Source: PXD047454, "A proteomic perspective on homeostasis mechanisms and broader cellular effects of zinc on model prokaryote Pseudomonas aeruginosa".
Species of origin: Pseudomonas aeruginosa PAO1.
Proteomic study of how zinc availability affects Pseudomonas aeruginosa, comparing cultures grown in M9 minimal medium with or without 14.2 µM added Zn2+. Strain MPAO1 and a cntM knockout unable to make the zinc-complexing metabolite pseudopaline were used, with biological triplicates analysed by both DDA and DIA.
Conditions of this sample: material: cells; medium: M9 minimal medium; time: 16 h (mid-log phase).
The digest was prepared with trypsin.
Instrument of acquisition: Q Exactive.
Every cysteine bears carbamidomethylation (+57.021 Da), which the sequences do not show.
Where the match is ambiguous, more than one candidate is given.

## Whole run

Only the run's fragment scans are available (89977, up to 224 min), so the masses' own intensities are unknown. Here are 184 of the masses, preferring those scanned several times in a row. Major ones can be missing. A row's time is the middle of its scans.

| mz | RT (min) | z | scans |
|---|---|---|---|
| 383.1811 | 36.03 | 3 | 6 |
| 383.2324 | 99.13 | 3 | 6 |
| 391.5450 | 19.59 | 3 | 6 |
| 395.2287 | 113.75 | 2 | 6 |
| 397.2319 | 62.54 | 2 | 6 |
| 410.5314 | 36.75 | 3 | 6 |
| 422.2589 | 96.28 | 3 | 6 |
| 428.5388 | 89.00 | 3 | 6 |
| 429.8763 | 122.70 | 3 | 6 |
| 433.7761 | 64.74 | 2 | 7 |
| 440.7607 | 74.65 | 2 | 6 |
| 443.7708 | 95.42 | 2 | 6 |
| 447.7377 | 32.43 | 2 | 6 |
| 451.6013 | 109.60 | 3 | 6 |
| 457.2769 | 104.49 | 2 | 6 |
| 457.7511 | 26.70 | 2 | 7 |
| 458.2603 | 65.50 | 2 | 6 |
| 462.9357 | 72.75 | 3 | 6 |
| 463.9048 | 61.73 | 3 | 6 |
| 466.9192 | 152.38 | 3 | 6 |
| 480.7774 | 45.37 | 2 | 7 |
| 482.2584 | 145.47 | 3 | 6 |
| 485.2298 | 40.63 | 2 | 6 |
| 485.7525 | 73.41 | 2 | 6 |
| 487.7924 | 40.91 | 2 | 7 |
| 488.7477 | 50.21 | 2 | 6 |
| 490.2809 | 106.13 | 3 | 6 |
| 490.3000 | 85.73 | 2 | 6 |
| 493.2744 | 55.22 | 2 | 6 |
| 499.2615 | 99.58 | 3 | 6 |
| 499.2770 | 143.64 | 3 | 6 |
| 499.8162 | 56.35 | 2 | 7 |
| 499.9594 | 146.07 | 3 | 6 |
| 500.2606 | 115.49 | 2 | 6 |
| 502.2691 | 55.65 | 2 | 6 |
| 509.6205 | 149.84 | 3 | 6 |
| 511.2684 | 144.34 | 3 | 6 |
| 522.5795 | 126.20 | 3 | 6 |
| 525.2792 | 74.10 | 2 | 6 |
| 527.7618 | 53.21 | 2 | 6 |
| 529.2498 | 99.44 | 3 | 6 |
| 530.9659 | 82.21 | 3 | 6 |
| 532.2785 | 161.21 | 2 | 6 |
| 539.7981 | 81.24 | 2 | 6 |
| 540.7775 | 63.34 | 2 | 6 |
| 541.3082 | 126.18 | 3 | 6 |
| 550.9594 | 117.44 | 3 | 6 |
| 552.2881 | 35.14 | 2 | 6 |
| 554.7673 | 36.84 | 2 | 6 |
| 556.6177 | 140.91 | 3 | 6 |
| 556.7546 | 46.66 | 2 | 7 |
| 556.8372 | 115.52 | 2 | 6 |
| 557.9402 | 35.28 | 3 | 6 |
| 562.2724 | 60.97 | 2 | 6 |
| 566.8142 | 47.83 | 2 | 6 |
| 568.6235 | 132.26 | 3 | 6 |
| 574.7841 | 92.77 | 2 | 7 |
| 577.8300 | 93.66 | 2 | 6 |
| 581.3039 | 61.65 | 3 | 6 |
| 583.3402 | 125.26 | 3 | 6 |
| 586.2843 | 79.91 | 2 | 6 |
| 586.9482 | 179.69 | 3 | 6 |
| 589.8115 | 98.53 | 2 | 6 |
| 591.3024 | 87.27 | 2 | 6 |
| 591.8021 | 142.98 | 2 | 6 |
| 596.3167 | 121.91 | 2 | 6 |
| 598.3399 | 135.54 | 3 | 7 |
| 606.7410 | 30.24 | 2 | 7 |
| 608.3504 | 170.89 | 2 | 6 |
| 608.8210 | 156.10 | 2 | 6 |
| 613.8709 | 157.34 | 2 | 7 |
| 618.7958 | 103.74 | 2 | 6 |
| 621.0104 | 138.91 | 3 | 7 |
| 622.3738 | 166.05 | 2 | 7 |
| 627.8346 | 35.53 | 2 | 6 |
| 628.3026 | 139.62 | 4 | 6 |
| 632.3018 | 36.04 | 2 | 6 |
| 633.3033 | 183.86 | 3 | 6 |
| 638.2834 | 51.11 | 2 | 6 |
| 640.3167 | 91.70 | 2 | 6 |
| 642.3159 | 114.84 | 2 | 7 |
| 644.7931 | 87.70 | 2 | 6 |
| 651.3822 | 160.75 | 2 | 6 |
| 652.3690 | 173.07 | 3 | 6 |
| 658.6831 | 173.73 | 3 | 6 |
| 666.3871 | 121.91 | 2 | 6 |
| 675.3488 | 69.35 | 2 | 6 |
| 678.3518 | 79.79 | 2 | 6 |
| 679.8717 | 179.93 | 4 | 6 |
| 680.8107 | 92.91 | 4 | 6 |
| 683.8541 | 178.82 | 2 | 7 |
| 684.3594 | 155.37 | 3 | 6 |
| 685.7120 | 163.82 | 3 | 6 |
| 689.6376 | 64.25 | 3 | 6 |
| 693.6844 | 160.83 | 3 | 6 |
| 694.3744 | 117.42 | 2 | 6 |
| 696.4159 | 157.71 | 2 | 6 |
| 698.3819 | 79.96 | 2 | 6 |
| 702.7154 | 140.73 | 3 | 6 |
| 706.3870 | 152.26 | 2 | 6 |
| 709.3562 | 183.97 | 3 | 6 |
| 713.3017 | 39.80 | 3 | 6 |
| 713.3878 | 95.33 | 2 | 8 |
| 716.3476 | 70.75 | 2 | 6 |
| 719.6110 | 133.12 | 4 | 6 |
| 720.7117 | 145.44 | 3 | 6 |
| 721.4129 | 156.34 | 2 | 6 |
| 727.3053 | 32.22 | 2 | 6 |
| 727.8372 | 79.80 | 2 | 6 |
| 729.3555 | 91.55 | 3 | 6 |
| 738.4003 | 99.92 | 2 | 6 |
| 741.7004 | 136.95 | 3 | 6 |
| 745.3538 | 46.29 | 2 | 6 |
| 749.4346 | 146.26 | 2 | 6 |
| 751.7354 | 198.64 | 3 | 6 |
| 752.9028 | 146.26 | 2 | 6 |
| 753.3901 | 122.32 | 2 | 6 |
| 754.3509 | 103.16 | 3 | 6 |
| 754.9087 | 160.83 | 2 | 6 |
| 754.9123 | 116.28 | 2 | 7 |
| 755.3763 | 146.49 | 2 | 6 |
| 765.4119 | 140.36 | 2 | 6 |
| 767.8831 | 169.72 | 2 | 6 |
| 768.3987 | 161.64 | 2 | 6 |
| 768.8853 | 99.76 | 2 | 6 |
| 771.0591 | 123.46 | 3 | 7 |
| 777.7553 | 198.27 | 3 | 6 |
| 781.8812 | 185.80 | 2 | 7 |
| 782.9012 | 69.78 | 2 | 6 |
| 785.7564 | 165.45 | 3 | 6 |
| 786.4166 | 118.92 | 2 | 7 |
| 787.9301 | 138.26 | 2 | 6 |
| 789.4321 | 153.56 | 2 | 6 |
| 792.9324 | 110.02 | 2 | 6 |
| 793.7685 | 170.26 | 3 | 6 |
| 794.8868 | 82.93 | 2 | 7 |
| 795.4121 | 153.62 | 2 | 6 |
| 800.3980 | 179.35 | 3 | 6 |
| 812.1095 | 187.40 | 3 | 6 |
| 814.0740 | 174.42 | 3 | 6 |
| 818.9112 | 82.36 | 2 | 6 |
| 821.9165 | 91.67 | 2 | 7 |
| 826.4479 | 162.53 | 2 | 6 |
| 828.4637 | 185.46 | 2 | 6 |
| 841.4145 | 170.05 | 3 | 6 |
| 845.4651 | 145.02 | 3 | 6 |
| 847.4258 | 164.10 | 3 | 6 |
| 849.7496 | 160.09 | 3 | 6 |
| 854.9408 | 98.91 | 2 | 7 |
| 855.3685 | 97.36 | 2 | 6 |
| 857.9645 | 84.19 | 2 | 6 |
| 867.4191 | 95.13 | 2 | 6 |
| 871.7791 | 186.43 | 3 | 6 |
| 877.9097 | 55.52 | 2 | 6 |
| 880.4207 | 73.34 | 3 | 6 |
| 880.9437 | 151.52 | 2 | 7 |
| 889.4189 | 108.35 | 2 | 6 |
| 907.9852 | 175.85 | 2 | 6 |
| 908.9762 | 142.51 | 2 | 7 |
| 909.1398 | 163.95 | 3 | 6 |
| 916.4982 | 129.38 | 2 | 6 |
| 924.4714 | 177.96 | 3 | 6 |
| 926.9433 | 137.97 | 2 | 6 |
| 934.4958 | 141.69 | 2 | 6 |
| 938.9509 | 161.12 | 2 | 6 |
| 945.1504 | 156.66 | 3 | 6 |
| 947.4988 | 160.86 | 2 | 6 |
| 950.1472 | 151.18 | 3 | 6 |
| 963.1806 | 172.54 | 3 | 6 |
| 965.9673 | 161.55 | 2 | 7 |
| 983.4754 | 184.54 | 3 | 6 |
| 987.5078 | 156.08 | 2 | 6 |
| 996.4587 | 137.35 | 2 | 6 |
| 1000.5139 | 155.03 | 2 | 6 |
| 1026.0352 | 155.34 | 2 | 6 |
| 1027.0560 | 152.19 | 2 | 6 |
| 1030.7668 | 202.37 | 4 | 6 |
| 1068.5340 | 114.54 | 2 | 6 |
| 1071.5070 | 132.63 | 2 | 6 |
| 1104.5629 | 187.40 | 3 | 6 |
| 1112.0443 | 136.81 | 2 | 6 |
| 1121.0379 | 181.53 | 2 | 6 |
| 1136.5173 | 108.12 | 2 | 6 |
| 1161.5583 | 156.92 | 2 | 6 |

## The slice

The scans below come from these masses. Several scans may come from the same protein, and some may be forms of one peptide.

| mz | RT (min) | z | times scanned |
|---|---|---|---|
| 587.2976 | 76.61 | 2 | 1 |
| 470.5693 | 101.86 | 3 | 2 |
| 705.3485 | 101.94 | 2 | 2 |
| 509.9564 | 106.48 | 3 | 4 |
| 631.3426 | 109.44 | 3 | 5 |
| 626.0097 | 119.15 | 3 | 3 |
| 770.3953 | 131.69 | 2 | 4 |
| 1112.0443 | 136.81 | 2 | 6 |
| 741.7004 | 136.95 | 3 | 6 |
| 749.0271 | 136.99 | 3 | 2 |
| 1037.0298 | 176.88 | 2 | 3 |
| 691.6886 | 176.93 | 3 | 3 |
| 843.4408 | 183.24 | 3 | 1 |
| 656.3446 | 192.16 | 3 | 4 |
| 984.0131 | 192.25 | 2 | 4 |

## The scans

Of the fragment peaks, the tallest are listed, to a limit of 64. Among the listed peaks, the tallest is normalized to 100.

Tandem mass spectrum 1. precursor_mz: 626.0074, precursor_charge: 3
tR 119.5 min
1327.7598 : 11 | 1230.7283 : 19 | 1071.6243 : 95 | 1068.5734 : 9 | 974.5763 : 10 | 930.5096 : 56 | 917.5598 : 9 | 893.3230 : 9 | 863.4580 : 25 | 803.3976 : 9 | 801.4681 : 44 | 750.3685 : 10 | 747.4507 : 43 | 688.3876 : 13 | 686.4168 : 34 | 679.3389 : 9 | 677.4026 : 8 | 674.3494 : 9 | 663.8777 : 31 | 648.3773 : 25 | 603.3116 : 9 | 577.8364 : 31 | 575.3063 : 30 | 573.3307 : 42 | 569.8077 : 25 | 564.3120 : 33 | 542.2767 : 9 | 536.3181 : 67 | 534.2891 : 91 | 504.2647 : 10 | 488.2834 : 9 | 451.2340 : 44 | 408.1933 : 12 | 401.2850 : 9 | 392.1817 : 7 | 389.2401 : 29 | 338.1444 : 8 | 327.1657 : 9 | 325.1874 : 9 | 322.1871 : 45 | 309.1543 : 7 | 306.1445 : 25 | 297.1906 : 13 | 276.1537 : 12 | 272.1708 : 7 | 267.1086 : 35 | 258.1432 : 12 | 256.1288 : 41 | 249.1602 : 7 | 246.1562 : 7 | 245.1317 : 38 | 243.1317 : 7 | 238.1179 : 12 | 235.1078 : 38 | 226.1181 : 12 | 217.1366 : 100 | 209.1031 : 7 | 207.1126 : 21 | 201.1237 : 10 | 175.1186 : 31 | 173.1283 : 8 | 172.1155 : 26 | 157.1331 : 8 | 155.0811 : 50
Proposed peptides: {"MIYAAPGTPGAVVTFKPR": "99%"}
Protein: Acetaldehyde dehydrogenase (exaC, Q9ZAA1)
Annotated peaks:
| m/z | ion |
|---|---|
| 175.1186 | y1 |
| 272.1708 | y2 |
| 648.3773 | y5 |
| 747.4507 | y6 |
| 917.5598 | y8 |
| 974.5763 | y9 |
| 1071.6243 | y10 |
| 536.3181 | y10^2 |
| 663.8777 | y13^2 |
| 245.1317 | b2 |
| 408.1933 | b3 |
| 577.8364 | y11-18^2 |
| 217.1366 | a2 |
| 226.1181 | APG internal |
| 238.1179 | PGT-18 internal |
| 256.1288 | PGT internal |
| 306.1445 | YAA internal |
| 325.1874 | PGAV internal |
| 327.1657 | APGT internal |

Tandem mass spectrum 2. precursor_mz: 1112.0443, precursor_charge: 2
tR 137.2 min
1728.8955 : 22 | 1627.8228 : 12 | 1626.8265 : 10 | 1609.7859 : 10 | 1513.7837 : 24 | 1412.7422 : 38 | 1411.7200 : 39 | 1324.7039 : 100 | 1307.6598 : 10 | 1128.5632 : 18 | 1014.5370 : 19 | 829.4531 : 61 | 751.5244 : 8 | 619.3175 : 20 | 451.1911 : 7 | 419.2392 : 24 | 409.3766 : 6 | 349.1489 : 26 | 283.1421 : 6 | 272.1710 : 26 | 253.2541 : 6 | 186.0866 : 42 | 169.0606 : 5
Proposed peptides: {"GQYFTNTSPVNGQPIAEFPR": "99%"}
Protein: Acetaldehyde dehydrogenase (exaC, Q9ZAA1)
Annotated peaks:
| m/z | ion |
|---|---|
| 272.1710 | y2 |
| 419.2392 | y3 |
| 619.3175 | y5 |
| 829.4531 | y7 |
| 1014.5370 | y9 |
| 1324.7039 | y12 |
| 1411.7200 | y13 |
| 1626.8265 | y15 |
| 186.0866 | b2 |
| 349.1489 | b3 |
| 1307.6598 | y12-17 |
| 1609.7859 | y15-17 |
| 169.0606 | b2-17 |
| 1627.8228 | y15 13C |

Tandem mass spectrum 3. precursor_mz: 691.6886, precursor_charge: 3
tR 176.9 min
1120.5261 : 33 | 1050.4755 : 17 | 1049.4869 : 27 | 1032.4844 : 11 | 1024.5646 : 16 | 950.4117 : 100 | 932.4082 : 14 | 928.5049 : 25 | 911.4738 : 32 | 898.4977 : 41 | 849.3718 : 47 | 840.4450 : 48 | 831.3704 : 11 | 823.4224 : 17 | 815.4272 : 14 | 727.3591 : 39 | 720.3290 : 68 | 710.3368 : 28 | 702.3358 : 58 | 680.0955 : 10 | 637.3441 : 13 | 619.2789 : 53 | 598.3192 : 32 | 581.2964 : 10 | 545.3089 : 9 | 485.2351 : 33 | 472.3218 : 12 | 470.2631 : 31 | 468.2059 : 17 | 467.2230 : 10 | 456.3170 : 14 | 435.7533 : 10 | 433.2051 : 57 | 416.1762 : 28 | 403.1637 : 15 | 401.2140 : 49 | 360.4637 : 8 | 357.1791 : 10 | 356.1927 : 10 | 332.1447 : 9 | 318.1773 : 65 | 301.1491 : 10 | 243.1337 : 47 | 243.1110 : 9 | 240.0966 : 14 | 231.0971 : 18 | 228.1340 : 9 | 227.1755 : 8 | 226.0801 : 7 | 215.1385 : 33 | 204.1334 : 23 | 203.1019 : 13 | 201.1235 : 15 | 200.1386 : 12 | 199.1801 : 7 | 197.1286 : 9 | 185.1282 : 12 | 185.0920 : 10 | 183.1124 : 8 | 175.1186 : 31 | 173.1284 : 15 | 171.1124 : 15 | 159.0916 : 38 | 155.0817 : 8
Proposed peptides: {"IEQNLELLAVTETWDNGK": "99%"}
Protein: Acetaldehyde dehydrogenase (exaC, Q9ZAA1)
Annotated peaks:
| m/z | ion |
|---|---|
| 204.1334 | y2 |
| 318.1773 | y3 |
| 433.2051 | y4 |
| 619.2789 | y5 |
| 720.3290 | y6 |
| 849.3718 | y7 |
| 950.4117 | y8 |
| 1049.4869 | y9 |
| 1120.5261 | y10 |
| 243.1337 | b2 |
| 485.2351 | b4 |
| 598.3192 | b5 |
| 727.3591 | b6 |
| 840.4450 | b7 |
| 1024.5646 | b9 |
| 301.1491 | y3-17 |
| 416.1762 | y4-17 |
| 831.3704 | y7-18 |
| 932.4082 | y8-18 |
| 467.2230 | b4-18 |
| 468.2059 | b4-17 |
| 581.2964 | b5-17 |
| 710.3368 | b6-17 |
| 823.4224 | b7-17 |
| 215.1385 | a2 |
| 171.1124 | AV internal |
| 173.1284 | VT-28 internal |
| 183.1124 | VT-18 internal |
| 185.1282 | LA internal |
| 199.1801 | LL-28 internal |
| 200.1386 | NL-28 internal |
| 201.1235 | VT internal |
| 203.1019 | TE-28 internal |
| 227.1755 | LL internal |
| 228.1340 | NL internal |
| 231.0971 | TE internal |
| 332.1447 | TET internal |
| 356.1927 | QNL internal |
| 357.1791 | NLE internal |
| 403.1637 | TWD internal |
| 470.2631 | NLEL internal |
| 159.0916 | immonium W |
Looks chimeric with: FKKGDELETVILSVDPER/3 at m/z 692.37, with y1 175.1186, y3 401.2140, y6 702.3358, y7 815.4272, y8 928.5049

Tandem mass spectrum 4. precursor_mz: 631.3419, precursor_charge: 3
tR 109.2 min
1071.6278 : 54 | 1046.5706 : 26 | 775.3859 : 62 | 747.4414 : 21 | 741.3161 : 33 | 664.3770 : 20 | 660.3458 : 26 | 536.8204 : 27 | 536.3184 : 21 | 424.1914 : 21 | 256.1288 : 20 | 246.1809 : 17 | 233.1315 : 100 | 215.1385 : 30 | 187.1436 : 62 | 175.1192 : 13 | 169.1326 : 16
Compared with scan 1, this peptide measures about 16.00 Da heavier. Recurring here: that scan's y1, y6, y10 and y10^2. Shifted by that mass: scan 1's b3 to 424.1914.
Proposed peptides: {"M(ox)IYAAPGTPGAVVTFKPR": "60%"}
Protein: Acetaldehyde dehydrogenase (exaC, Q9ZAA1), if the peptide is right
Annotated peaks:
| m/z | ion |
|---|---|
| 175.1192 | y1 |
| 747.4414 | y6 |
| 1071.6278 | y10 |
| 536.3184 | y10^2 |
| 424.1914 | b3 |
| 233.1315 | a2 |
| 256.1288 | PGT internal |
| 536.8204 | y10^2 13C |

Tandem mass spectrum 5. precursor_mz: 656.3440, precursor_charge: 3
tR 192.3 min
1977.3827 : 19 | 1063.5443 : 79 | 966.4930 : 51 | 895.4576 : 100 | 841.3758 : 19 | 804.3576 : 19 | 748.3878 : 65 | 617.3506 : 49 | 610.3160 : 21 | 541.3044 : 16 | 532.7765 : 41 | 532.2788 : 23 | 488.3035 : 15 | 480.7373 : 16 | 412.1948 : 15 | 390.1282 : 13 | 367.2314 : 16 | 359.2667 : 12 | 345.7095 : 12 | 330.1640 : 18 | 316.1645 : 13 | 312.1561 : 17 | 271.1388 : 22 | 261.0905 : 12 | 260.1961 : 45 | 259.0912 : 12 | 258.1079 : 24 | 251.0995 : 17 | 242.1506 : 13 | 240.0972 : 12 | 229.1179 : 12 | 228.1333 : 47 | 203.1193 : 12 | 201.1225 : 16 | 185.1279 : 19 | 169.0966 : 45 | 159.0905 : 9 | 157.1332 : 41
Proposed peptides: {"ALVQESIYPAFMEEVLK": "99%"}
Protein: Acetaldehyde dehydrogenase (exaC, Q9ZAA1)
Annotated peaks:
| m/z | ion |
|---|---|
| 260.1961 | y2 |
| 359.2667 | y3 |
| 488.3035 | y4 |
| 617.3506 | y5 |
| 748.3878 | y6 |
| 895.4576 | y7 |
| 966.4930 | y8 |
| 1063.5443 | y9 |
| 532.2788 | y9^2 |
| 185.1279 | b2 |
| 610.3160 | b6-18 |
| 157.1332 | a2 |
| 169.0966 | PA internal |
| 201.1225 | SI internal |
| 228.1333 | VQ internal |
| 229.1179 | EV internal |
| 240.0972 | QE-18 internal |
| 258.1079 | QE internal |
| 259.0912 | EE internal |
| 261.0905 | ME internal |
| 312.1561 | ESI-18 internal |
| 316.1645 | PAF internal |
| 330.1640 | ESI internal |

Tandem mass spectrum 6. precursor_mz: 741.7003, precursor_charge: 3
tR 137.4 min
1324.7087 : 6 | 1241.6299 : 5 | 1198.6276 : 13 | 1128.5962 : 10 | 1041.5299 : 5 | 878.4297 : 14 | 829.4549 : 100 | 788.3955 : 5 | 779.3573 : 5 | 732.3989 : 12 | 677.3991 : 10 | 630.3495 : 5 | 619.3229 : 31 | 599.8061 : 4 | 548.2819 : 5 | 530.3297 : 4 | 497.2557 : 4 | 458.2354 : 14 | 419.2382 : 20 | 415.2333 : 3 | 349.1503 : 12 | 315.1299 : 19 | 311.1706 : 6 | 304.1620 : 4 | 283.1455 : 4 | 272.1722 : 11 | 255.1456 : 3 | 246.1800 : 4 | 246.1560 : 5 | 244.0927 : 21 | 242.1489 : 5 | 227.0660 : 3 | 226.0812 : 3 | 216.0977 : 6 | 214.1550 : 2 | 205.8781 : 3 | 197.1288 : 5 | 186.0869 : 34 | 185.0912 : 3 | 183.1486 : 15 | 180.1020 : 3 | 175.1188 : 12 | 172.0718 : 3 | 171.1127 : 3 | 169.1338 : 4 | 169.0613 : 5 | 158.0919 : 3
The same neutral mass as scan 2, in a different charge state and at about the same time. Recurring here: scan 2's b2, b3, y2, y3, y5, y7 and y12.
Proposed peptides: {"GQYFTNTSPVNGQPIAEFPR": "99%"}
Protein: Acetaldehyde dehydrogenase (exaC, Q9ZAA1)
Annotated peaks:
| m/z | ion |
|---|---|
| 175.1188 | y1 |
| 272.1722 | y2 |
| 419.2382 | y3 |
| 548.2819 | y4 |
| 619.3229 | y5 |
| 732.3989 | y6 |
| 829.4549 | y7 |
| 415.2333 | y7^2 |
| 1128.5962 | y10 |
| 1324.7087 | y12 |
| 186.0869 | b2 |
| 349.1503 | b3 |
| 255.1456 | y2-17 |
| 169.0613 | b2-17 |
| 158.0919 | a2 |
| 169.1338 | PV-28 internal |
| 172.0718 | NG internal |
| 185.0912 | SP internal |
| 197.1288 | PV internal |
| 216.0977 | TN internal |
| 311.1706 | PVN internal |

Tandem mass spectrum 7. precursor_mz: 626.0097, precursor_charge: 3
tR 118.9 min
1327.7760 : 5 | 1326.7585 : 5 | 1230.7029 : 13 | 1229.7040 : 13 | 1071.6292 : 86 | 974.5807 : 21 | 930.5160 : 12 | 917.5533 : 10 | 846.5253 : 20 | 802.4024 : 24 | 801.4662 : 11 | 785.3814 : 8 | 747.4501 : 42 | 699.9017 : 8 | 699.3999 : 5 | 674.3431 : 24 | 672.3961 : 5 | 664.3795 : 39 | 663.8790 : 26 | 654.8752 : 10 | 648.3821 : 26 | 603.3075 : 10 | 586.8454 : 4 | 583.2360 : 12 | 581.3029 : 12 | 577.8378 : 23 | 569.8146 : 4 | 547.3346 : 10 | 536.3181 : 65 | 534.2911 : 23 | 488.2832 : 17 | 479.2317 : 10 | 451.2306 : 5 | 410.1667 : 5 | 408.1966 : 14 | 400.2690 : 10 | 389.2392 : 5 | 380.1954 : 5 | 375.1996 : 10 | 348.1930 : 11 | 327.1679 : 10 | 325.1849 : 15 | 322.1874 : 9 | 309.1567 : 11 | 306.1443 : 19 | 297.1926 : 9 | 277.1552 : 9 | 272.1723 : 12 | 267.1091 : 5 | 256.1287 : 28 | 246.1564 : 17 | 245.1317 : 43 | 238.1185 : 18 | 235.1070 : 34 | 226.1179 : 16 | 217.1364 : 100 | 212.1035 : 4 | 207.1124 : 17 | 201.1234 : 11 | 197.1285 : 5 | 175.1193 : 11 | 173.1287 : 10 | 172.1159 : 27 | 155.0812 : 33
The same precursor as scan 1. Shared peaks include that scan's y2, y5, y6, y8, y9, y10, y10^2 and y13^2.
Proposed peptides: {"MIYAAPGTPGAVVTFKPR": "99%"}
Protein: Acetaldehyde dehydrogenase (exaC, Q9ZAA1)
Annotated peaks:
| m/z | ion |
|---|---|
| 175.1193 | y1 |
| 272.1723 | y2 |
| 400.2690 | y3 |
| 547.3346 | y4 |
| 648.3821 | y5 |
| 747.4501 | y6 |
| 846.5253 | y7 |
| 917.5533 | y8 |
| 974.5807 | y9 |
| 1071.6292 | y10 |
| 536.3181 | y10^2 |
| 586.8454 | y11^2 |
| 1229.7040 | y12 |
| 1326.7585 | y13 |
| 663.8790 | y13^2 |
| 699.3999 | y14^2 |
| 245.1317 | b2 |
| 408.1966 | b3 |
| 479.2317 | b4 |
| 577.8378 | y11-18^2 |
| 654.8752 | y13-18^2 |
| 217.1364 | a2 |
| 380.1954 | a3 |
| 155.0812 | PG internal |
| 173.1287 | VT-28 internal |
| 201.1234 | VT internal |
| 207.1124 | YA-28 internal |
| 226.1179 | APG internal |
| 235.1070 | YA internal |
| 238.1185 | PGT-18 internal |
| 256.1287 | PGT internal |
| 277.1552 | IY internal |
| 306.1443 | YAA internal |
| 325.1849 | PGAV internal |
| 327.1679 | APGT internal |
| 348.1930 | IYA internal |
| 664.3795 | y13^2 13C |
| 1230.7029 | y12 13C |
Looks chimeric with: ENTTIIDGAGVQADIEAR/3 at m/z 624.98, with y2 246.1564, y3 375.1996, y4 488.2832, y5 603.3075, y6 674.3431, y7 802.4024

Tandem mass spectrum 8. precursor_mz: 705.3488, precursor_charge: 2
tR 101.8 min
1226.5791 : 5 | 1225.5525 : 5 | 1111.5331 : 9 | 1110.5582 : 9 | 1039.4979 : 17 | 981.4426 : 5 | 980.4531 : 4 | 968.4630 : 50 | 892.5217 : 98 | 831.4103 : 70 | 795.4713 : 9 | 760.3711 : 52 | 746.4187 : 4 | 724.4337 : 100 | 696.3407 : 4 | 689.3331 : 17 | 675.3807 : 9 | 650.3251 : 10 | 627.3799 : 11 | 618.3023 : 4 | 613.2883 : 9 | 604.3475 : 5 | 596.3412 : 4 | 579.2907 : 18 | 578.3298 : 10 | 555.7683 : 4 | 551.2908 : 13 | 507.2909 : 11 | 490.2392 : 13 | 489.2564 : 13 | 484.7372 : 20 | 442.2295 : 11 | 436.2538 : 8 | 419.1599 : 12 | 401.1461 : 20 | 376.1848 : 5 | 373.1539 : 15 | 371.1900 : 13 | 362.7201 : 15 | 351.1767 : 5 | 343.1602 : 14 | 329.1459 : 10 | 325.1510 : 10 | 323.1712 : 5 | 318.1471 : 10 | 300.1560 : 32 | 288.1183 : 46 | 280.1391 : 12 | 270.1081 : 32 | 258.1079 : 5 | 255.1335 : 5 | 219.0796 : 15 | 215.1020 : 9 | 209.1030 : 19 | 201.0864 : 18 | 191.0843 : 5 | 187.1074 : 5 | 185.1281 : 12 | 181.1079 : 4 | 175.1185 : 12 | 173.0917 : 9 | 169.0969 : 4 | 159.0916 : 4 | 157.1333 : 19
Proposed peptides: {"ALDAAHAAAEAWGR": "99%"}
Protein: a variant or close relative of Acetaldehyde dehydrogenase (exaC, Q9ZAA1)
Annotated peaks:
| m/z | ion |
|---|---|
| 175.1185 | y1 |
| 489.2564 | y4 |
| 618.3023 | y5 |
| 689.3331 | y6 |
| 760.3711 | y7 |
| 831.4103 | y8 |
| 968.4630 | y9 |
| 484.7372 | y9^2 |
| 1039.4979 | y10 |
| 1110.5582 | y11 |
| 555.7683 | y11^2 |
| 1225.5525 | y12 |
| 613.2883 | y12^2 |
| 185.1281 | b2 |
| 300.1560 | b3 |
| 371.1900 | b4 |
| 442.2295 | b5 |
| 579.2907 | b6 |
| 650.3251 | b7 |
| 157.1333 | a2 |
| 551.2908 | a6 |
| 696.3407 | parent-18^2 |
| 258.1079 | DAA internal |
| 280.1391 | AAH internal |
| 343.1602 | AAAE internal |
| 351.1767 | AAHA internal |
| 159.0916 | immonium W |

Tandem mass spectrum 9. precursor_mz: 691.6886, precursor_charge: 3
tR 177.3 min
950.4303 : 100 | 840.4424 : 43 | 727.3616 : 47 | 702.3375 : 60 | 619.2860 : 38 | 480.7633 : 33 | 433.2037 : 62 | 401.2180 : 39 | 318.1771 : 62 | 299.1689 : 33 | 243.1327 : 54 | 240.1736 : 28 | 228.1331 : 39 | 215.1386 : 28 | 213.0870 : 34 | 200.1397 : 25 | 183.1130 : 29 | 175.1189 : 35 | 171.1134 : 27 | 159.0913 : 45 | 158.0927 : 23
The same precursor as scan 3 and at about the same time. Shared peaks include that scan's b2, b6, b7, y3, y4, y5 and y8.
Proposed peptides: {"IEQNLELLAVTETWDNGK": "90%"}
Protein: Acetaldehyde dehydrogenase (exaC, Q9ZAA1)
Annotated peaks:
| m/z | ion |
|---|---|
| 318.1771 | y3 |
| 433.2037 | y4 |
| 619.2860 | y5 |
| 950.4303 | y8 |
| 243.1327 | b2 |
| 727.3616 | b6 |
| 840.4424 | b7 |
| 215.1386 | a2 |
| 171.1134 | AV internal |
| 200.1397 | NL-28 internal |
| 228.1331 | NL internal |
| 159.0913 | immonium W |

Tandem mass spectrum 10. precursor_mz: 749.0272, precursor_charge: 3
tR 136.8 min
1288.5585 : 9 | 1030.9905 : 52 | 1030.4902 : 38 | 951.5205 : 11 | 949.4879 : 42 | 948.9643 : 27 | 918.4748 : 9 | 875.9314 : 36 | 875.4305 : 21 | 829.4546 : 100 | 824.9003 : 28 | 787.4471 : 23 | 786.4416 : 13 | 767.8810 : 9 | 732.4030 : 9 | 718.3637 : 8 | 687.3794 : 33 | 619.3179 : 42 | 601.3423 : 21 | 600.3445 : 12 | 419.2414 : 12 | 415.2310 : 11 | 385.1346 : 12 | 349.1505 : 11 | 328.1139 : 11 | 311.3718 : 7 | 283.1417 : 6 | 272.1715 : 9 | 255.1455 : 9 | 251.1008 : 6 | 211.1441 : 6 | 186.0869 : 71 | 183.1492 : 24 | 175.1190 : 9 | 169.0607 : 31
Proposed peptides: none found

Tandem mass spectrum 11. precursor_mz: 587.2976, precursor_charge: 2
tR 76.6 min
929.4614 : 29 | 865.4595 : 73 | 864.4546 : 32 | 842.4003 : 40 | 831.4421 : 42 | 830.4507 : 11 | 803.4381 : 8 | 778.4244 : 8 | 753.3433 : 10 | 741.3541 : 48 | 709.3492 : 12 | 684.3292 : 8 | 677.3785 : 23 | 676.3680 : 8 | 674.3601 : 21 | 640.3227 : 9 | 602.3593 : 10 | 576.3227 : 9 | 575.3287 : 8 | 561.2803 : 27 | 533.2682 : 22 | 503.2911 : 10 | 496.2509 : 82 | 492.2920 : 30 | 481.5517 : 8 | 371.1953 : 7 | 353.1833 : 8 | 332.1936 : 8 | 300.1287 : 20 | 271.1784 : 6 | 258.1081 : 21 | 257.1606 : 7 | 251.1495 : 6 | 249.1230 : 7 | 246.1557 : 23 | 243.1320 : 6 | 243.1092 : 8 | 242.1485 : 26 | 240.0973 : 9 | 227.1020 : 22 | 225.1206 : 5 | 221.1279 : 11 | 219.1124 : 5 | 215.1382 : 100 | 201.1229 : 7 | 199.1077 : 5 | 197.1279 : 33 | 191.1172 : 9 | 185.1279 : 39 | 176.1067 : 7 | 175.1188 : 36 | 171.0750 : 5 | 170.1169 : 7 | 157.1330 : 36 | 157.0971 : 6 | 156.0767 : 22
Proposed peptides: {"IAFTGSTPVGSH": "99%"}
Protein: Acetaldehyde dehydrogenase (exaC, Q9ZAA1)
Annotated peaks:
| m/z | ion |
|---|---|
| 156.0767 | y1 |
| 243.1092 | y2 |
| 300.1287 | y3 |
| 496.2509 | y5 |
| 684.3292 | y7 |
| 741.3541 | y8 |
| 842.4003 | y9 |
| 185.1279 | b2 |
| 332.1936 | b3 |
| 157.1330 | a2 |

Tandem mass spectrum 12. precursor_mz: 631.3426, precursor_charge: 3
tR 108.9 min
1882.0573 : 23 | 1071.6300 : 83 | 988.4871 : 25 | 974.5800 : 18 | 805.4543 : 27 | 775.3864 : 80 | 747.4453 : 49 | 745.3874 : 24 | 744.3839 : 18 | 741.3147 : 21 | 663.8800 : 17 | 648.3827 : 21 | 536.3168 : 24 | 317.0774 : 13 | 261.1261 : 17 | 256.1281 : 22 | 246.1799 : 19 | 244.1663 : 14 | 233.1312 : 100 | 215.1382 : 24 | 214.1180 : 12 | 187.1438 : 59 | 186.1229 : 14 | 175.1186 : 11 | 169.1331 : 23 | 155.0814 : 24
Relative to scan 7, this peptide measures about 16.00 Da heavier. Shared peaks include that scan's y1, y5, y6, y9, y10, y10^2 and y13^2. Moved by the same mass: that scan's b2 to 261.1261.
Proposed peptides: {"M(ox)IYAAPGTPGAVVTFKPR": "90%"}
Protein: Acetaldehyde dehydrogenase (exaC, Q9ZAA1)
Annotated peaks:
| m/z | ion |
|---|---|
| 175.1186 | y1 |
| 648.3827 | y5 |
| 747.4453 | y6 |
| 974.5800 | y9 |
| 1071.6300 | y10 |
| 536.3168 | y10^2 |
| 663.8800 | y13^2 |
| 261.1261 | b2 |
| 233.1312 | a2 |
| 155.0814 | PG internal |
| 256.1281 | PGT internal |

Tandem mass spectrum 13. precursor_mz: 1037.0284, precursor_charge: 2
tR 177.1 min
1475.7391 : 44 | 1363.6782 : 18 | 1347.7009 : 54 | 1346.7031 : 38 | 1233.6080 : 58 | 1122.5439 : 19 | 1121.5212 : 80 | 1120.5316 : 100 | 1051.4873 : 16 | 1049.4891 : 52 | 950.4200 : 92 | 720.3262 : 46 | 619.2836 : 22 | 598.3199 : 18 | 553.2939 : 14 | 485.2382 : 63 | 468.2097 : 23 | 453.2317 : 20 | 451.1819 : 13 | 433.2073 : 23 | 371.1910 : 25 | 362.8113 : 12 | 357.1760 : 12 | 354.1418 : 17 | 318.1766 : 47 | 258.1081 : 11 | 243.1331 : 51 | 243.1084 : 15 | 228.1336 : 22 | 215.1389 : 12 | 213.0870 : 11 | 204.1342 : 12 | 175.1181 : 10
The same neutral mass as scan 3, in a different charge state and at about the same time. Shared peaks include that scan's y2, y3, y4, y5, y6, y8, y9 and y10.
Proposed peptides: {"IEQNLELLAVTETWDNGK": "99%"}
Protein: Acetaldehyde dehydrogenase (exaC, Q9ZAA1)
Annotated peaks:
| m/z | ion |
|---|---|
| 204.1342 | y2 |
| 318.1766 | y3 |
| 433.2073 | y4 |
| 619.2836 | y5 |
| 720.3262 | y6 |
| 950.4200 | y8 |
| 1049.4891 | y9 |
| 1120.5316 | y10 |
| 1233.6080 | y11 |
| 1346.7031 | y12 |
| 1475.7391 | y13 |
| 243.1331 | b2 |
| 371.1910 | b3 |
| 485.2382 | b4 |
| 598.3199 | b5 |
| 468.2097 | b4-17 |
| 215.1389 | a2 |
| 228.1336 | NL internal |
| 243.1084 | QN internal |
| 258.1081 | EQ internal |
| 357.1760 | NLE internal |
| 1347.7009 | y12 13C |

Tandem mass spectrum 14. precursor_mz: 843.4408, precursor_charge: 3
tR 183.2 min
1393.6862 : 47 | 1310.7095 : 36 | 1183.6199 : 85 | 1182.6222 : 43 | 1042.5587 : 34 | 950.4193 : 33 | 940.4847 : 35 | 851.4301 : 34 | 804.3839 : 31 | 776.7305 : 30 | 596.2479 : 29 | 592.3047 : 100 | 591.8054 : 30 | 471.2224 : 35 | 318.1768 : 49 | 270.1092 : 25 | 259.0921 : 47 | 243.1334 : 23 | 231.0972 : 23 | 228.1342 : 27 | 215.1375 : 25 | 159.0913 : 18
Compared with scan 3, the neutral mass is about 455.26 Da heavier. Shared peaks include scan 3's y3 and y8. Moved by the same mass: that scan's b4 to 940.4847 (b8 here).
Proposed peptides: {"IADRIEQNLELLAVTETWDNGK": "60%"}
Protein: Acetaldehyde dehydrogenase (exaC, Q9ZAA1), if the peptide is right
Annotated peaks:
| m/z | ion |
|---|---|
| 318.1768 | y3 |
| 950.4193 | y8 |
| 940.4847 | b8 |
| 591.8054 | b10^2 |
| 159.0913 | immonium W |

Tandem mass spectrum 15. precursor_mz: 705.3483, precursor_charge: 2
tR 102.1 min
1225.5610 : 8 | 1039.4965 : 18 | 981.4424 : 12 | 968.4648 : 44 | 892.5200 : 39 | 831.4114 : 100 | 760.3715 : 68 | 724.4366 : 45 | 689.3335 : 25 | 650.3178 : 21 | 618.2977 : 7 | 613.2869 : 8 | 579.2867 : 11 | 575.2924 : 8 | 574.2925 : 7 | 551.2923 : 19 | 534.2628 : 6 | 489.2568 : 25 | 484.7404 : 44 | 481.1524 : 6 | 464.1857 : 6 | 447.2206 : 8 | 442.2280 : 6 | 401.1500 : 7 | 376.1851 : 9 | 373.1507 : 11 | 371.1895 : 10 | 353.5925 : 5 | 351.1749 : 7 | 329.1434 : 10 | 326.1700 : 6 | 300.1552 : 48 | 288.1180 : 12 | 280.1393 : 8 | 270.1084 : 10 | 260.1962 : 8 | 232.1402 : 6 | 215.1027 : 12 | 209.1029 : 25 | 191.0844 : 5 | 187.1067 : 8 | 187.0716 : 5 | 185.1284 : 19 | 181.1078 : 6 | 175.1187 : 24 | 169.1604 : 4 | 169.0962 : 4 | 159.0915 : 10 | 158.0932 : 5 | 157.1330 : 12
Same precursor as scan 8 and at about the same time. Shared peaks include scan 8's y6, y7, y8, y9, y9^2, y10, y12 and y12^2.
Proposed peptides: {"ALDAAHAAAEAWGR": "99%"}
Protein: a variant or close relative of Acetaldehyde dehydrogenase (exaC, Q9ZAA1)
Annotated peaks:
| m/z | ion |
|---|---|
| 175.1187 | y1 |
| 232.1402 | y2 |
| 489.2568 | y4 |
| 618.2977 | y5 |
| 689.3335 | y6 |
| 760.3715 | y7 |
| 831.4114 | y8 |
| 968.4648 | y9 |
| 484.7404 | y9^2 |
| 1039.4965 | y10 |
| 1225.5610 | y12 |
| 613.2869 | y12^2 |
| 185.1284 | b2 |
| 300.1552 | b3 |
| 371.1895 | b4 |
| 442.2280 | b5 |
| 579.2867 | b6 |
| 650.3178 | b7 |
| 158.0932 | y1-17 |
| 157.1330 | a2 |
| 551.2923 | a6 |
| 181.1078 | AH-28 internal |
| 187.0716 | DA internal |
| 209.1029 | AH internal |
| 280.1393 | AAH internal |
| 351.1749 | AAHA internal |
| 159.0915 | immonium W |

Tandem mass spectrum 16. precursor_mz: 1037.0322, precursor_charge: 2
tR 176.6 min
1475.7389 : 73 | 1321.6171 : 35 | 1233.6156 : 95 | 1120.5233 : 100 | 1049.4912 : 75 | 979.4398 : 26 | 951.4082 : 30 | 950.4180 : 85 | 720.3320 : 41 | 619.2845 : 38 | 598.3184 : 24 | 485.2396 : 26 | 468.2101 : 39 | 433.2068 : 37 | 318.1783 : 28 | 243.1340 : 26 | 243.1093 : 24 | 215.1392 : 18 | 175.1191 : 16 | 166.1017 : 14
The same neutral mass as scan 3, in a different charge state and at about the same time. Recurring here: that scan's b5, y3, y4, y5, y6, y8, y9 and y10.
Proposed peptides: {"IEQNLELLAVTETWDNGK": "99%"}
Protein: Acetaldehyde dehydrogenase (exaC, Q9ZAA1)
Annotated peaks:
| m/z | ion |
|---|---|
| 318.1783 | y3 |
| 433.2068 | y4 |
| 619.2845 | y5 |
| 720.3320 | y6 |
| 950.4180 | y8 |
| 1049.4912 | y9 |
| 1120.5233 | y10 |
| 1233.6156 | y11 |
| 1475.7389 | y13 |
| 243.1340 | b2 |
| 485.2396 | b4 |
| 598.3184 | b5 |
| 468.2101 | b4-17 |
| 215.1392 | a2 |
| 243.1093 | QN internal |

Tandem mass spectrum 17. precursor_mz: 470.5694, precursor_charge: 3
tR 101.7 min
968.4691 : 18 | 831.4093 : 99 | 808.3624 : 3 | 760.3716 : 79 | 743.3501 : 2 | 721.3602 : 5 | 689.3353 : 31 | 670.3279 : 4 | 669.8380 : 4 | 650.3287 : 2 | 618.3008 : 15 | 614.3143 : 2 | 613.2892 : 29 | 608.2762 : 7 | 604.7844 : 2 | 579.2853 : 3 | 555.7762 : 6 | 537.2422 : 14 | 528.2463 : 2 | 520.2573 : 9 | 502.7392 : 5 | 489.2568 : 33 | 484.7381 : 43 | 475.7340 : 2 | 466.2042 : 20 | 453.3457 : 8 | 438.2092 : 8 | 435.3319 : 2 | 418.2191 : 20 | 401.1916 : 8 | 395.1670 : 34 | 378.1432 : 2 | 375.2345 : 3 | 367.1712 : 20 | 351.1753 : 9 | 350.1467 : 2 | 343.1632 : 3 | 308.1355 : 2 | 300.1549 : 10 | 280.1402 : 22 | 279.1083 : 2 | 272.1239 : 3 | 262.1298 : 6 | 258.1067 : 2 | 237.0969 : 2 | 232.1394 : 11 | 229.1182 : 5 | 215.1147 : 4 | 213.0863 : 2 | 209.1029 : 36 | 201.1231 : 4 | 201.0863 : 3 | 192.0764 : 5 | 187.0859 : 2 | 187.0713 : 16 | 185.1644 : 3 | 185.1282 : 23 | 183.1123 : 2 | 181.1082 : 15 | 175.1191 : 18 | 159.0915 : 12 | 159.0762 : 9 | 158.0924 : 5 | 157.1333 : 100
Same neutral mass as scan 8, at another charge and at about the same time. Recurring here: that scan's y5, y6, y7, y8, y9, y9^2, y11^2 and y12^2.
Proposed peptides: {"ALDAAHAAAEAWGR": "99%"}
Protein: a variant or close relative of Acetaldehyde dehydrogenase (exaC, Q9ZAA1)
Annotated peaks:
| m/z | ion |
|---|---|
| 175.1191 | y1 |
| 232.1394 | y2 |
| 418.2191 | y3 |
| 489.2568 | y4 |
| 618.3008 | y5 |
| 689.3353 | y6 |
| 760.3716 | y7 |
| 831.4093 | y8 |
| 968.4691 | y9 |
| 484.7381 | y9^2 |
| 520.2573 | y10^2 |
| 555.7762 | y11^2 |
| 613.2892 | y12^2 |
| 185.1282 | b2 |
| 300.1549 | b3 |
| 579.2853 | b6 |
| 650.3287 | b7 |
| 721.3602 | b8 |
| 158.0924 | y1-17 |
| 215.1147 | y2-17 |
| 401.1916 | y3-17 |
| 743.3501 | y7-17 |
| 475.7340 | y9-18^2 |
| 157.1333 | a2 |
| 159.0762 | DA-28 internal |
| 181.1082 | AH-28 internal |
| 187.0713 | DA internal |
| 201.0863 | AE internal |
| 201.1231 | LD-28 internal |
| 209.1029 | AH internal |
| 229.1182 | LD internal |
| 258.1067 | DAA internal |
| 272.1239 | AAE internal |
| 280.1402 | AAH internal |
| 343.1632 | AAAE internal |
| 351.1753 | AAHA internal |
| 395.1670 | DAAH internal |
| 159.0915 | immonium W |

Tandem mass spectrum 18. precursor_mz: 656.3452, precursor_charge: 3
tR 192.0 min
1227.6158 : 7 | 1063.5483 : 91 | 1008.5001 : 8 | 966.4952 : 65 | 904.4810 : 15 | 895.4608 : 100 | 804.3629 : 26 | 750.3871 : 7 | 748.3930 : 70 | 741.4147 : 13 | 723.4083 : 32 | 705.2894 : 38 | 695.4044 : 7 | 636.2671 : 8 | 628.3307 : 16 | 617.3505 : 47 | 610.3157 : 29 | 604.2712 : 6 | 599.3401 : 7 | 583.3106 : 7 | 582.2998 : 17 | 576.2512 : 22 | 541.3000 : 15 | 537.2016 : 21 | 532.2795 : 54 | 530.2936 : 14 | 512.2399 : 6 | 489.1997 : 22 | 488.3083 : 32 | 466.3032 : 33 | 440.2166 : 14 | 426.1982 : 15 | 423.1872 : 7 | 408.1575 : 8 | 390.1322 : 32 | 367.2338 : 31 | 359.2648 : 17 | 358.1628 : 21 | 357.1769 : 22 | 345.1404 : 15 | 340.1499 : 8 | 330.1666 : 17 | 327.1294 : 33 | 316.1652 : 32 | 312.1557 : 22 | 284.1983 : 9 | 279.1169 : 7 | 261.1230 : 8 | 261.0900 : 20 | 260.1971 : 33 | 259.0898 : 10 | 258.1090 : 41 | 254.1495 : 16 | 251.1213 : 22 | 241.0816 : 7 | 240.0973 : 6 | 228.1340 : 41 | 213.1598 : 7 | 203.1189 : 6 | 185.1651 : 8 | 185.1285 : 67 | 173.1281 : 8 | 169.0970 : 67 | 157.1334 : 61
The same precursor as scan 5 and at about the same time. Recurring here: that scan's y3, y4, y5, y6, y7, y8, y9 and y9^2.
Proposed peptides: {"ALVQESIYPAFMEEVLK": "99%"}
Protein: Acetaldehyde dehydrogenase (exaC, Q9ZAA1)
Annotated peaks:
| m/z | ion |
|---|---|
| 260.1971 | y2 |
| 359.2648 | y3 |
| 488.3083 | y4 |
| 617.3505 | y5 |
| 748.3930 | y6 |
| 895.4608 | y7 |
| 966.4952 | y8 |
| 1063.5483 | y9 |
| 532.2795 | y9^2 |
| 185.1285 | b2 |
| 284.1983 | b3 |
| 541.3000 | b5 |
| 628.3307 | b6 |
| 741.4147 | b7 |
| 904.4810 | b8 |
| 599.3401 | y5-18 |
| 610.3157 | b6-18 |
| 723.4083 | b7-18 |
| 157.1334 | a2 |
| 169.0970 | PA internal |
| 185.1651 | LV-28 internal |
| 213.1598 | LV internal |
| 228.1340 | VQ internal |
| 240.0973 | QE-18 internal |
| 251.1213 | FM-28 internal |
| 258.1090 | QE internal |
| 261.0900 | ME internal |
| 261.1230 | YP internal |
| 279.1169 | FM internal |
| 312.1557 | ESI-18 internal |
| 316.1652 | PAF internal |
| 327.1294 | QES-18 internal |
| 330.1666 | ESI internal |
| 340.1499 | EEV-18 internal |
| 345.1404 | QES internal |
| 357.1769 | VQE internal |
| 358.1628 | EEV internal |
| 390.1322 | MEE internal |
| 408.1575 | FME internal |
| 489.1997 | MEEV internal |
| 537.2016 | FMEE internal |
| 576.2512 | PAFME internal |
| 705.2894 | PAFMEE internal |

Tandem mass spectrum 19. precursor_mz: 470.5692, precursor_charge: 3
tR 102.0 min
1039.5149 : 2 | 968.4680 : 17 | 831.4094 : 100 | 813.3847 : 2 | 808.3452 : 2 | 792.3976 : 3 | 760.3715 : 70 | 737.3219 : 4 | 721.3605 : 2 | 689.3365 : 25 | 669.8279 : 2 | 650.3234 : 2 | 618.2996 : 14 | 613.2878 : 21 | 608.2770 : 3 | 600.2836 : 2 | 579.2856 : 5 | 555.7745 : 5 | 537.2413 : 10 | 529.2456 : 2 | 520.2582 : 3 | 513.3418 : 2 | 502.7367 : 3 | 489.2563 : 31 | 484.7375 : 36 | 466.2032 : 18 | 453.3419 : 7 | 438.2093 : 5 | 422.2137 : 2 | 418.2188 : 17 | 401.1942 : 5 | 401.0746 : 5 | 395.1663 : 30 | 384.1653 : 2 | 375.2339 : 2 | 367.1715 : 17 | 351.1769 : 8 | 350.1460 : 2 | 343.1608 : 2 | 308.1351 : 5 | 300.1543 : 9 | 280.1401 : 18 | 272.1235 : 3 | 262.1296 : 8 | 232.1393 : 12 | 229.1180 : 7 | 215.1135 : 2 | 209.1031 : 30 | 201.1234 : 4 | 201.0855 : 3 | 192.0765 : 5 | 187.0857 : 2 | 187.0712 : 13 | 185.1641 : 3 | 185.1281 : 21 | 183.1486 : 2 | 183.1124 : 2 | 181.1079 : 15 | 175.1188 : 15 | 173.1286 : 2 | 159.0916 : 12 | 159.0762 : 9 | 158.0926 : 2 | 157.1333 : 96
The same precursor as scan 17 and at about the same time. The peaks in common include that scan's y6, y7, y8, y9, y9^2, y10^2, y11^2 and y12^2.
Proposed peptides: {"ALDAAHAAAEAWGR": "99%"}
Protein: a variant or close relative of Acetaldehyde dehydrogenase (exaC, Q9ZAA1)
Annotated peaks:
| m/z | ion |
|---|---|
| 175.1188 | y1 |
| 232.1393 | y2 |
| 418.2188 | y3 |
| 489.2563 | y4 |
| 618.2996 | y5 |
| 689.3365 | y6 |
| 760.3715 | y7 |
| 831.4094 | y8 |
| 968.4680 | y9 |
| 484.7375 | y9^2 |
| 520.2582 | y10^2 |
| 555.7745 | y11^2 |
| 613.2878 | y12^2 |
| 669.8279 | y13^2 |
| 185.1281 | b2 |
| 300.1543 | b3 |
| 579.2856 | b6 |
| 650.3234 | b7 |
| 721.3605 | b8 |
| 792.3976 | b9 |
| 158.0926 | y1-17 |
| 215.1135 | y2-17 |
| 401.1942 | y3-17 |
| 600.2836 | y5-18 |
| 157.1333 | a2 |
| 159.0762 | DA-28 internal |
| 181.1079 | AH-28 internal |
| 187.0712 | DA internal |
| 201.0855 | AE internal |
| 201.1234 | LD-28 internal |
| 209.1031 | AH internal |
| 229.1180 | LD internal |
| 272.1235 | AAE internal |
| 280.1401 | AAH internal |
| 343.1608 | AAAE internal |
| 351.1769 | AAHA internal |
| 395.1663 | DAAH internal |
| 159.0916 | immonium W |

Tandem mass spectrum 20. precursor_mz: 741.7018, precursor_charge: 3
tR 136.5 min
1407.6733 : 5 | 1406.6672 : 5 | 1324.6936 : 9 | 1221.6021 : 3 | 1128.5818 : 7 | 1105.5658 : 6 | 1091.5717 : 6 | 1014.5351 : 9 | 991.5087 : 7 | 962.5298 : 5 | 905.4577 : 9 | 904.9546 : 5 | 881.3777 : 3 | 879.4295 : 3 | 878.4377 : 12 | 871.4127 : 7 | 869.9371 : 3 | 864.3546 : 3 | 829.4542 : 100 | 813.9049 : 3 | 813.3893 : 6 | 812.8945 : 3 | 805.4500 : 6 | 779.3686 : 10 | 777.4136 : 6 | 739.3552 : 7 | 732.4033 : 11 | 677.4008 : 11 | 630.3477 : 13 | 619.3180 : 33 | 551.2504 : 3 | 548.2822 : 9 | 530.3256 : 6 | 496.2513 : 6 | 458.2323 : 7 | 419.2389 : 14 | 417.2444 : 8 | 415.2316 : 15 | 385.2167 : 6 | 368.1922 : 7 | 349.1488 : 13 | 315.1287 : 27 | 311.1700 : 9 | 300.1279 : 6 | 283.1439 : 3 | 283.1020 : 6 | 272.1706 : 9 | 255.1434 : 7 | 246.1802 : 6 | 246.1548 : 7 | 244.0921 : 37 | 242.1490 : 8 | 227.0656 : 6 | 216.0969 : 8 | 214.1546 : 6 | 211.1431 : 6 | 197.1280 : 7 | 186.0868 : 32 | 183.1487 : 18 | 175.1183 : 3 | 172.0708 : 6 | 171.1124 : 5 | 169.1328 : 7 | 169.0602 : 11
The same precursor as scan 6. The peaks in common include scan 6's y3, y4, y5, y6, y7, y7^2, y10 and y12.
Proposed peptides: {"GQYFTNTSPVNGQPIAEFPR": "99%"}
Protein: Acetaldehyde dehydrogenase (exaC, Q9ZAA1)
Annotated peaks:
| m/z | ion |
|---|---|
| 175.1183 | y1 |
| 272.1706 | y2 |
| 419.2389 | y3 |
| 548.2822 | y4 |
| 619.3180 | y5 |
| 732.4033 | y6 |
| 829.4542 | y7 |
| 415.2316 | y7^2 |
| 1014.5351 | y9 |
| 1128.5818 | y10 |
| 1324.6936 | y12 |
| 813.9049 | y15^2 |
| 186.0868 | b2 |
| 349.1488 | b3 |
| 255.1434 | y2-17 |
| 169.0602 | b2-17 |
| 881.3777 | b8-18 |
| 169.1328 | PV-28 internal |
| 172.0708 | NG internal |
| 183.1487 | PI-28 internal |
| 197.1280 | PV internal |
| 211.1431 | PI internal |
| 216.0969 | TN internal |
| 300.1279 | NGQ internal |
| 311.1700 | PVN internal |
| 368.1922 | PVNG internal |
| 496.2513 | PVNGQ internal |
Looks chimeric with: DQAVALFAGEEEGKFPASEVK/3 at m/z 741.37, with b2 244.0921, y2 246.1802, b3 315.1287, y6 630.3477, y7 777.4136, y9 962.5298, y10 1091.5717, y13 1406.6672

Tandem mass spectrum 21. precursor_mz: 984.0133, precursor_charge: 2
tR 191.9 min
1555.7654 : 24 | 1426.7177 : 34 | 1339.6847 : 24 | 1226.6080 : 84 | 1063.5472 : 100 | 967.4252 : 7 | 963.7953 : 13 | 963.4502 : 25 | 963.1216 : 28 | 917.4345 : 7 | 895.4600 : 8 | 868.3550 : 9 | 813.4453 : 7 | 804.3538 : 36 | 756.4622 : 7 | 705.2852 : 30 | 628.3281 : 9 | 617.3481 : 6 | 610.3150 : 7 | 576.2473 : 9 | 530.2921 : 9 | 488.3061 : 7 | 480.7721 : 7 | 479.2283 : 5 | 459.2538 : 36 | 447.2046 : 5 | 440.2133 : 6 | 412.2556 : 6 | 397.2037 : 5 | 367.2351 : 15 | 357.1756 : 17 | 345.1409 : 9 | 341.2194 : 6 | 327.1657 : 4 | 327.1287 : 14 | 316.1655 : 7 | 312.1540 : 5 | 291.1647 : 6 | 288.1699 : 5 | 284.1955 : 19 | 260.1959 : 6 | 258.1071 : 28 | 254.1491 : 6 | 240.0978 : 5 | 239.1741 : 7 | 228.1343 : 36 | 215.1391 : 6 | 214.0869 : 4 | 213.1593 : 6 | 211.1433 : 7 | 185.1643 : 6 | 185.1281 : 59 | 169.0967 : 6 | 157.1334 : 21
The same neutral mass as scan 18, in a different charge state and at about the same time. Shared peaks include scan 18's b2, b3, b6, y2, y4, y5, y7 and y9.
Proposed peptides: {"ALVQESIYPAFMEEVLK": "99%"}
Protein: Acetaldehyde dehydrogenase (exaC, Q9ZAA1)
Annotated peaks:
| m/z | ion |
|---|---|
| 260.1959 | y2 |
| 488.3061 | y4 |
| 617.3481 | y5 |
| 895.4600 | y7 |
| 1063.5472 | y9 |
| 1226.6080 | y10 |
| 1339.6847 | y11 |
| 1426.7177 | y12 |
| 1555.7654 | y13 |
| 185.1281 | b2 |
| 284.1955 | b3 |
| 412.2556 | b4 |
| 628.3281 | b6 |
| 610.3150 | b6-18 |
| 157.1334 | a2 |
| 169.0967 | PA internal |
| 185.1643 | LV-28 internal |
| 213.1593 | LV internal |
| 228.1343 | VQ internal |
| 240.0978 | QE-18 internal |
| 258.1071 | QE internal |
| 316.1655 | PAF internal |
| 327.1287 | QES-18 internal |
| 341.2194 | LVQ internal |
| 345.1409 | QES internal |
| 357.1756 | VQE internal |
| 447.2046 | PAFM internal |
| 479.2283 | YPAF internal |
| 576.2473 | PAFME internal |
| 705.2852 | PAFMEE internal |
Looks chimeric with: WVGPLADTSWVLLAPAGSK/2 at m/z 984.53, with y3 291.1647, y5 459.2538, y6 530.2921, y8 756.4622

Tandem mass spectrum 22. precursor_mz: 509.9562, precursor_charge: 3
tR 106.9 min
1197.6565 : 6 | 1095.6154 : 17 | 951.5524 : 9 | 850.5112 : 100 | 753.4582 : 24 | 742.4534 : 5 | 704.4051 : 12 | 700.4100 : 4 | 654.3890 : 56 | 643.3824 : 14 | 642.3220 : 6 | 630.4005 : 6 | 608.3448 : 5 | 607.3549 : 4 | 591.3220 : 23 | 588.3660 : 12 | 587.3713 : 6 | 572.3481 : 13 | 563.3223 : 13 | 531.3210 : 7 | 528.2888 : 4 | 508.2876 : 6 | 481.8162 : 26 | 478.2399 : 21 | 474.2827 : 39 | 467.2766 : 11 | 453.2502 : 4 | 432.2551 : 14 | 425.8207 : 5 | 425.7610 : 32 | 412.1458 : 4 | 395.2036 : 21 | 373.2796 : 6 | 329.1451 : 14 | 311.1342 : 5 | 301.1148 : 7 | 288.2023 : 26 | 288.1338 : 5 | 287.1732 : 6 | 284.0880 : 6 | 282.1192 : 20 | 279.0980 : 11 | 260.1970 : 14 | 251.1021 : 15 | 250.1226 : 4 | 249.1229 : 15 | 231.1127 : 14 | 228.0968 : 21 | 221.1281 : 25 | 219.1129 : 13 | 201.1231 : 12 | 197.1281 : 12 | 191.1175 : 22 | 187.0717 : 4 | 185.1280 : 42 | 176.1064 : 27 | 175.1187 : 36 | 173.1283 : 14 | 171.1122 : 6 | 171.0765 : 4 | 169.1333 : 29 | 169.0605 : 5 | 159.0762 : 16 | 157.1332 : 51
Against scan 11, the neutral mass is about 354.27 Da heavier. The peaks in common include scan 11's b2. Moved by the same mass: scan 11's y3 to 654.3890 (y6 here), y5 to 850.5112 (y8 here), y8 to 1095.6154 (y11 here).
Proposed peptides: {"IAFTGSTPVGSHILK": "99%"}
Protein: Acetaldehyde dehydrogenase (exaC, Q9ZAA1)
Annotated peaks:
| m/z | ion |
|---|---|
| 260.1970 | y2 |
| 373.2796 | y3 |
| 654.3890 | y6 |
| 753.4582 | y7 |
| 850.5112 | y8 |
| 425.7610 | y8^2 |
| 951.5524 | y9 |
| 1095.6154 | y11 |
| 185.1280 | b2 |
| 467.2766 | y9-18^2 |
| 157.1332 | a2 |
| 282.1192 | GSH internal |
| 395.2036 | GSHI internal |
| 478.2399 | PVGSH internal |
| 591.3220 | PVGSHI internal |

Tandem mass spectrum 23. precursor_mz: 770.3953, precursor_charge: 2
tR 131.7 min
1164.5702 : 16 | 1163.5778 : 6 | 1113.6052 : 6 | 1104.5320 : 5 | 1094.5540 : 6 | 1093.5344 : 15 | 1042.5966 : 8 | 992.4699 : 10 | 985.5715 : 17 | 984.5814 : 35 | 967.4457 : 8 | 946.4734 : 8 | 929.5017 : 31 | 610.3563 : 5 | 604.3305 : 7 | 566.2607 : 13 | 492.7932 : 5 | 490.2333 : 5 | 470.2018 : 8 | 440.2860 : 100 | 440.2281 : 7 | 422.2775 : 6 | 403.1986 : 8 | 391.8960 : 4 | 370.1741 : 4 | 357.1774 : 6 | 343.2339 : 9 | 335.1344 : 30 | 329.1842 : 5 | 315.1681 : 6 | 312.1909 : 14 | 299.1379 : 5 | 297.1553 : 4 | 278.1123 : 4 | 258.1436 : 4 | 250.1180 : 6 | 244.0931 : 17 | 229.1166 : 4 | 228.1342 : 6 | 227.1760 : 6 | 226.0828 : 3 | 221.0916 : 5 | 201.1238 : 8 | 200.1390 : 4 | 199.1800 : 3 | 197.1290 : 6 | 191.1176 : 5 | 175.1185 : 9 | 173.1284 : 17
Proposed peptides: {"YGNYIGGEFVPPVK": "90%"}
Protein: Acetaldehyde dehydrogenase (exaC, Q9ZAA1)
Annotated peaks:
| m/z | ion |
|---|---|
| 343.2339 | y3 |
| 440.2860 | y4 |
| 929.5017 | y9 |
| 1042.5966 | y10 |
| 221.0916 | b2 |
| 335.1344 | b3 |
| 422.2775 | y4-18 |
| 226.0828 | GGE-18 internal |
| 228.1342 | IGG internal |
| 244.0931 | GGE internal |
| 357.1774 | IGGE internal |

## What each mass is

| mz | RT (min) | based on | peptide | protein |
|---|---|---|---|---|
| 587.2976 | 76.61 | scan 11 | IAFTGSTPVGSH | exaC |
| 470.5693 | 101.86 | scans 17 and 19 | ALDAAHAAAEAWGR | a variant or close relative of exaC |
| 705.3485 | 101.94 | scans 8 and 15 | ALDAAHAAAEAWGR | a variant or close relative of exaC |
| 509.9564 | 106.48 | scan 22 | IAFTGSTPVGSHILK | exaC |
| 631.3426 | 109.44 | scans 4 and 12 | M(ox)IYAAPGTPGAVVTFKPR | exaC |
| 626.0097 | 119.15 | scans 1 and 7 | MIYAAPGTPGAVVTFKPR | exaC |
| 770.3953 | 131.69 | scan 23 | YGNYIGGEFVPPVK | exaC |
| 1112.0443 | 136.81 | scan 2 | GQYFTNTSPVNGQPIAEFPR | exaC |
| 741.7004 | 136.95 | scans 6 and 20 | GQYFTNTSPVNGQPIAEFPR | exaC |
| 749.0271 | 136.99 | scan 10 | unknown | - |
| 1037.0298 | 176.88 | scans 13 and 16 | IEQNLELLAVTETWDNGK | exaC |
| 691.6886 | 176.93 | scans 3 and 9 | IEQNLELLAVTETWDNGK | exaC |
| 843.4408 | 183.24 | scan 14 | IADRIEQNLELLAVTETWDNGK (uncertain) | exaC, if the peptide is right |
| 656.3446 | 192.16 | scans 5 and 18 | ALVQESIYPAFMEEVLK | exaC |
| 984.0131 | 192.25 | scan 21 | ALVQESIYPAFMEEVLK | exaC |

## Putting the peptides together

- Scans 1, 2, 3, 5, 6, 7, 8, 9, 11, 12, 13, 15, 16, 17, 18, 19, 20, 21, 22 and 23: 8 peptides of Acetaldehyde dehydrogenase (exaC, Q9ZAA1) or of its close relatives. Scans 4 and 14 may belong here too.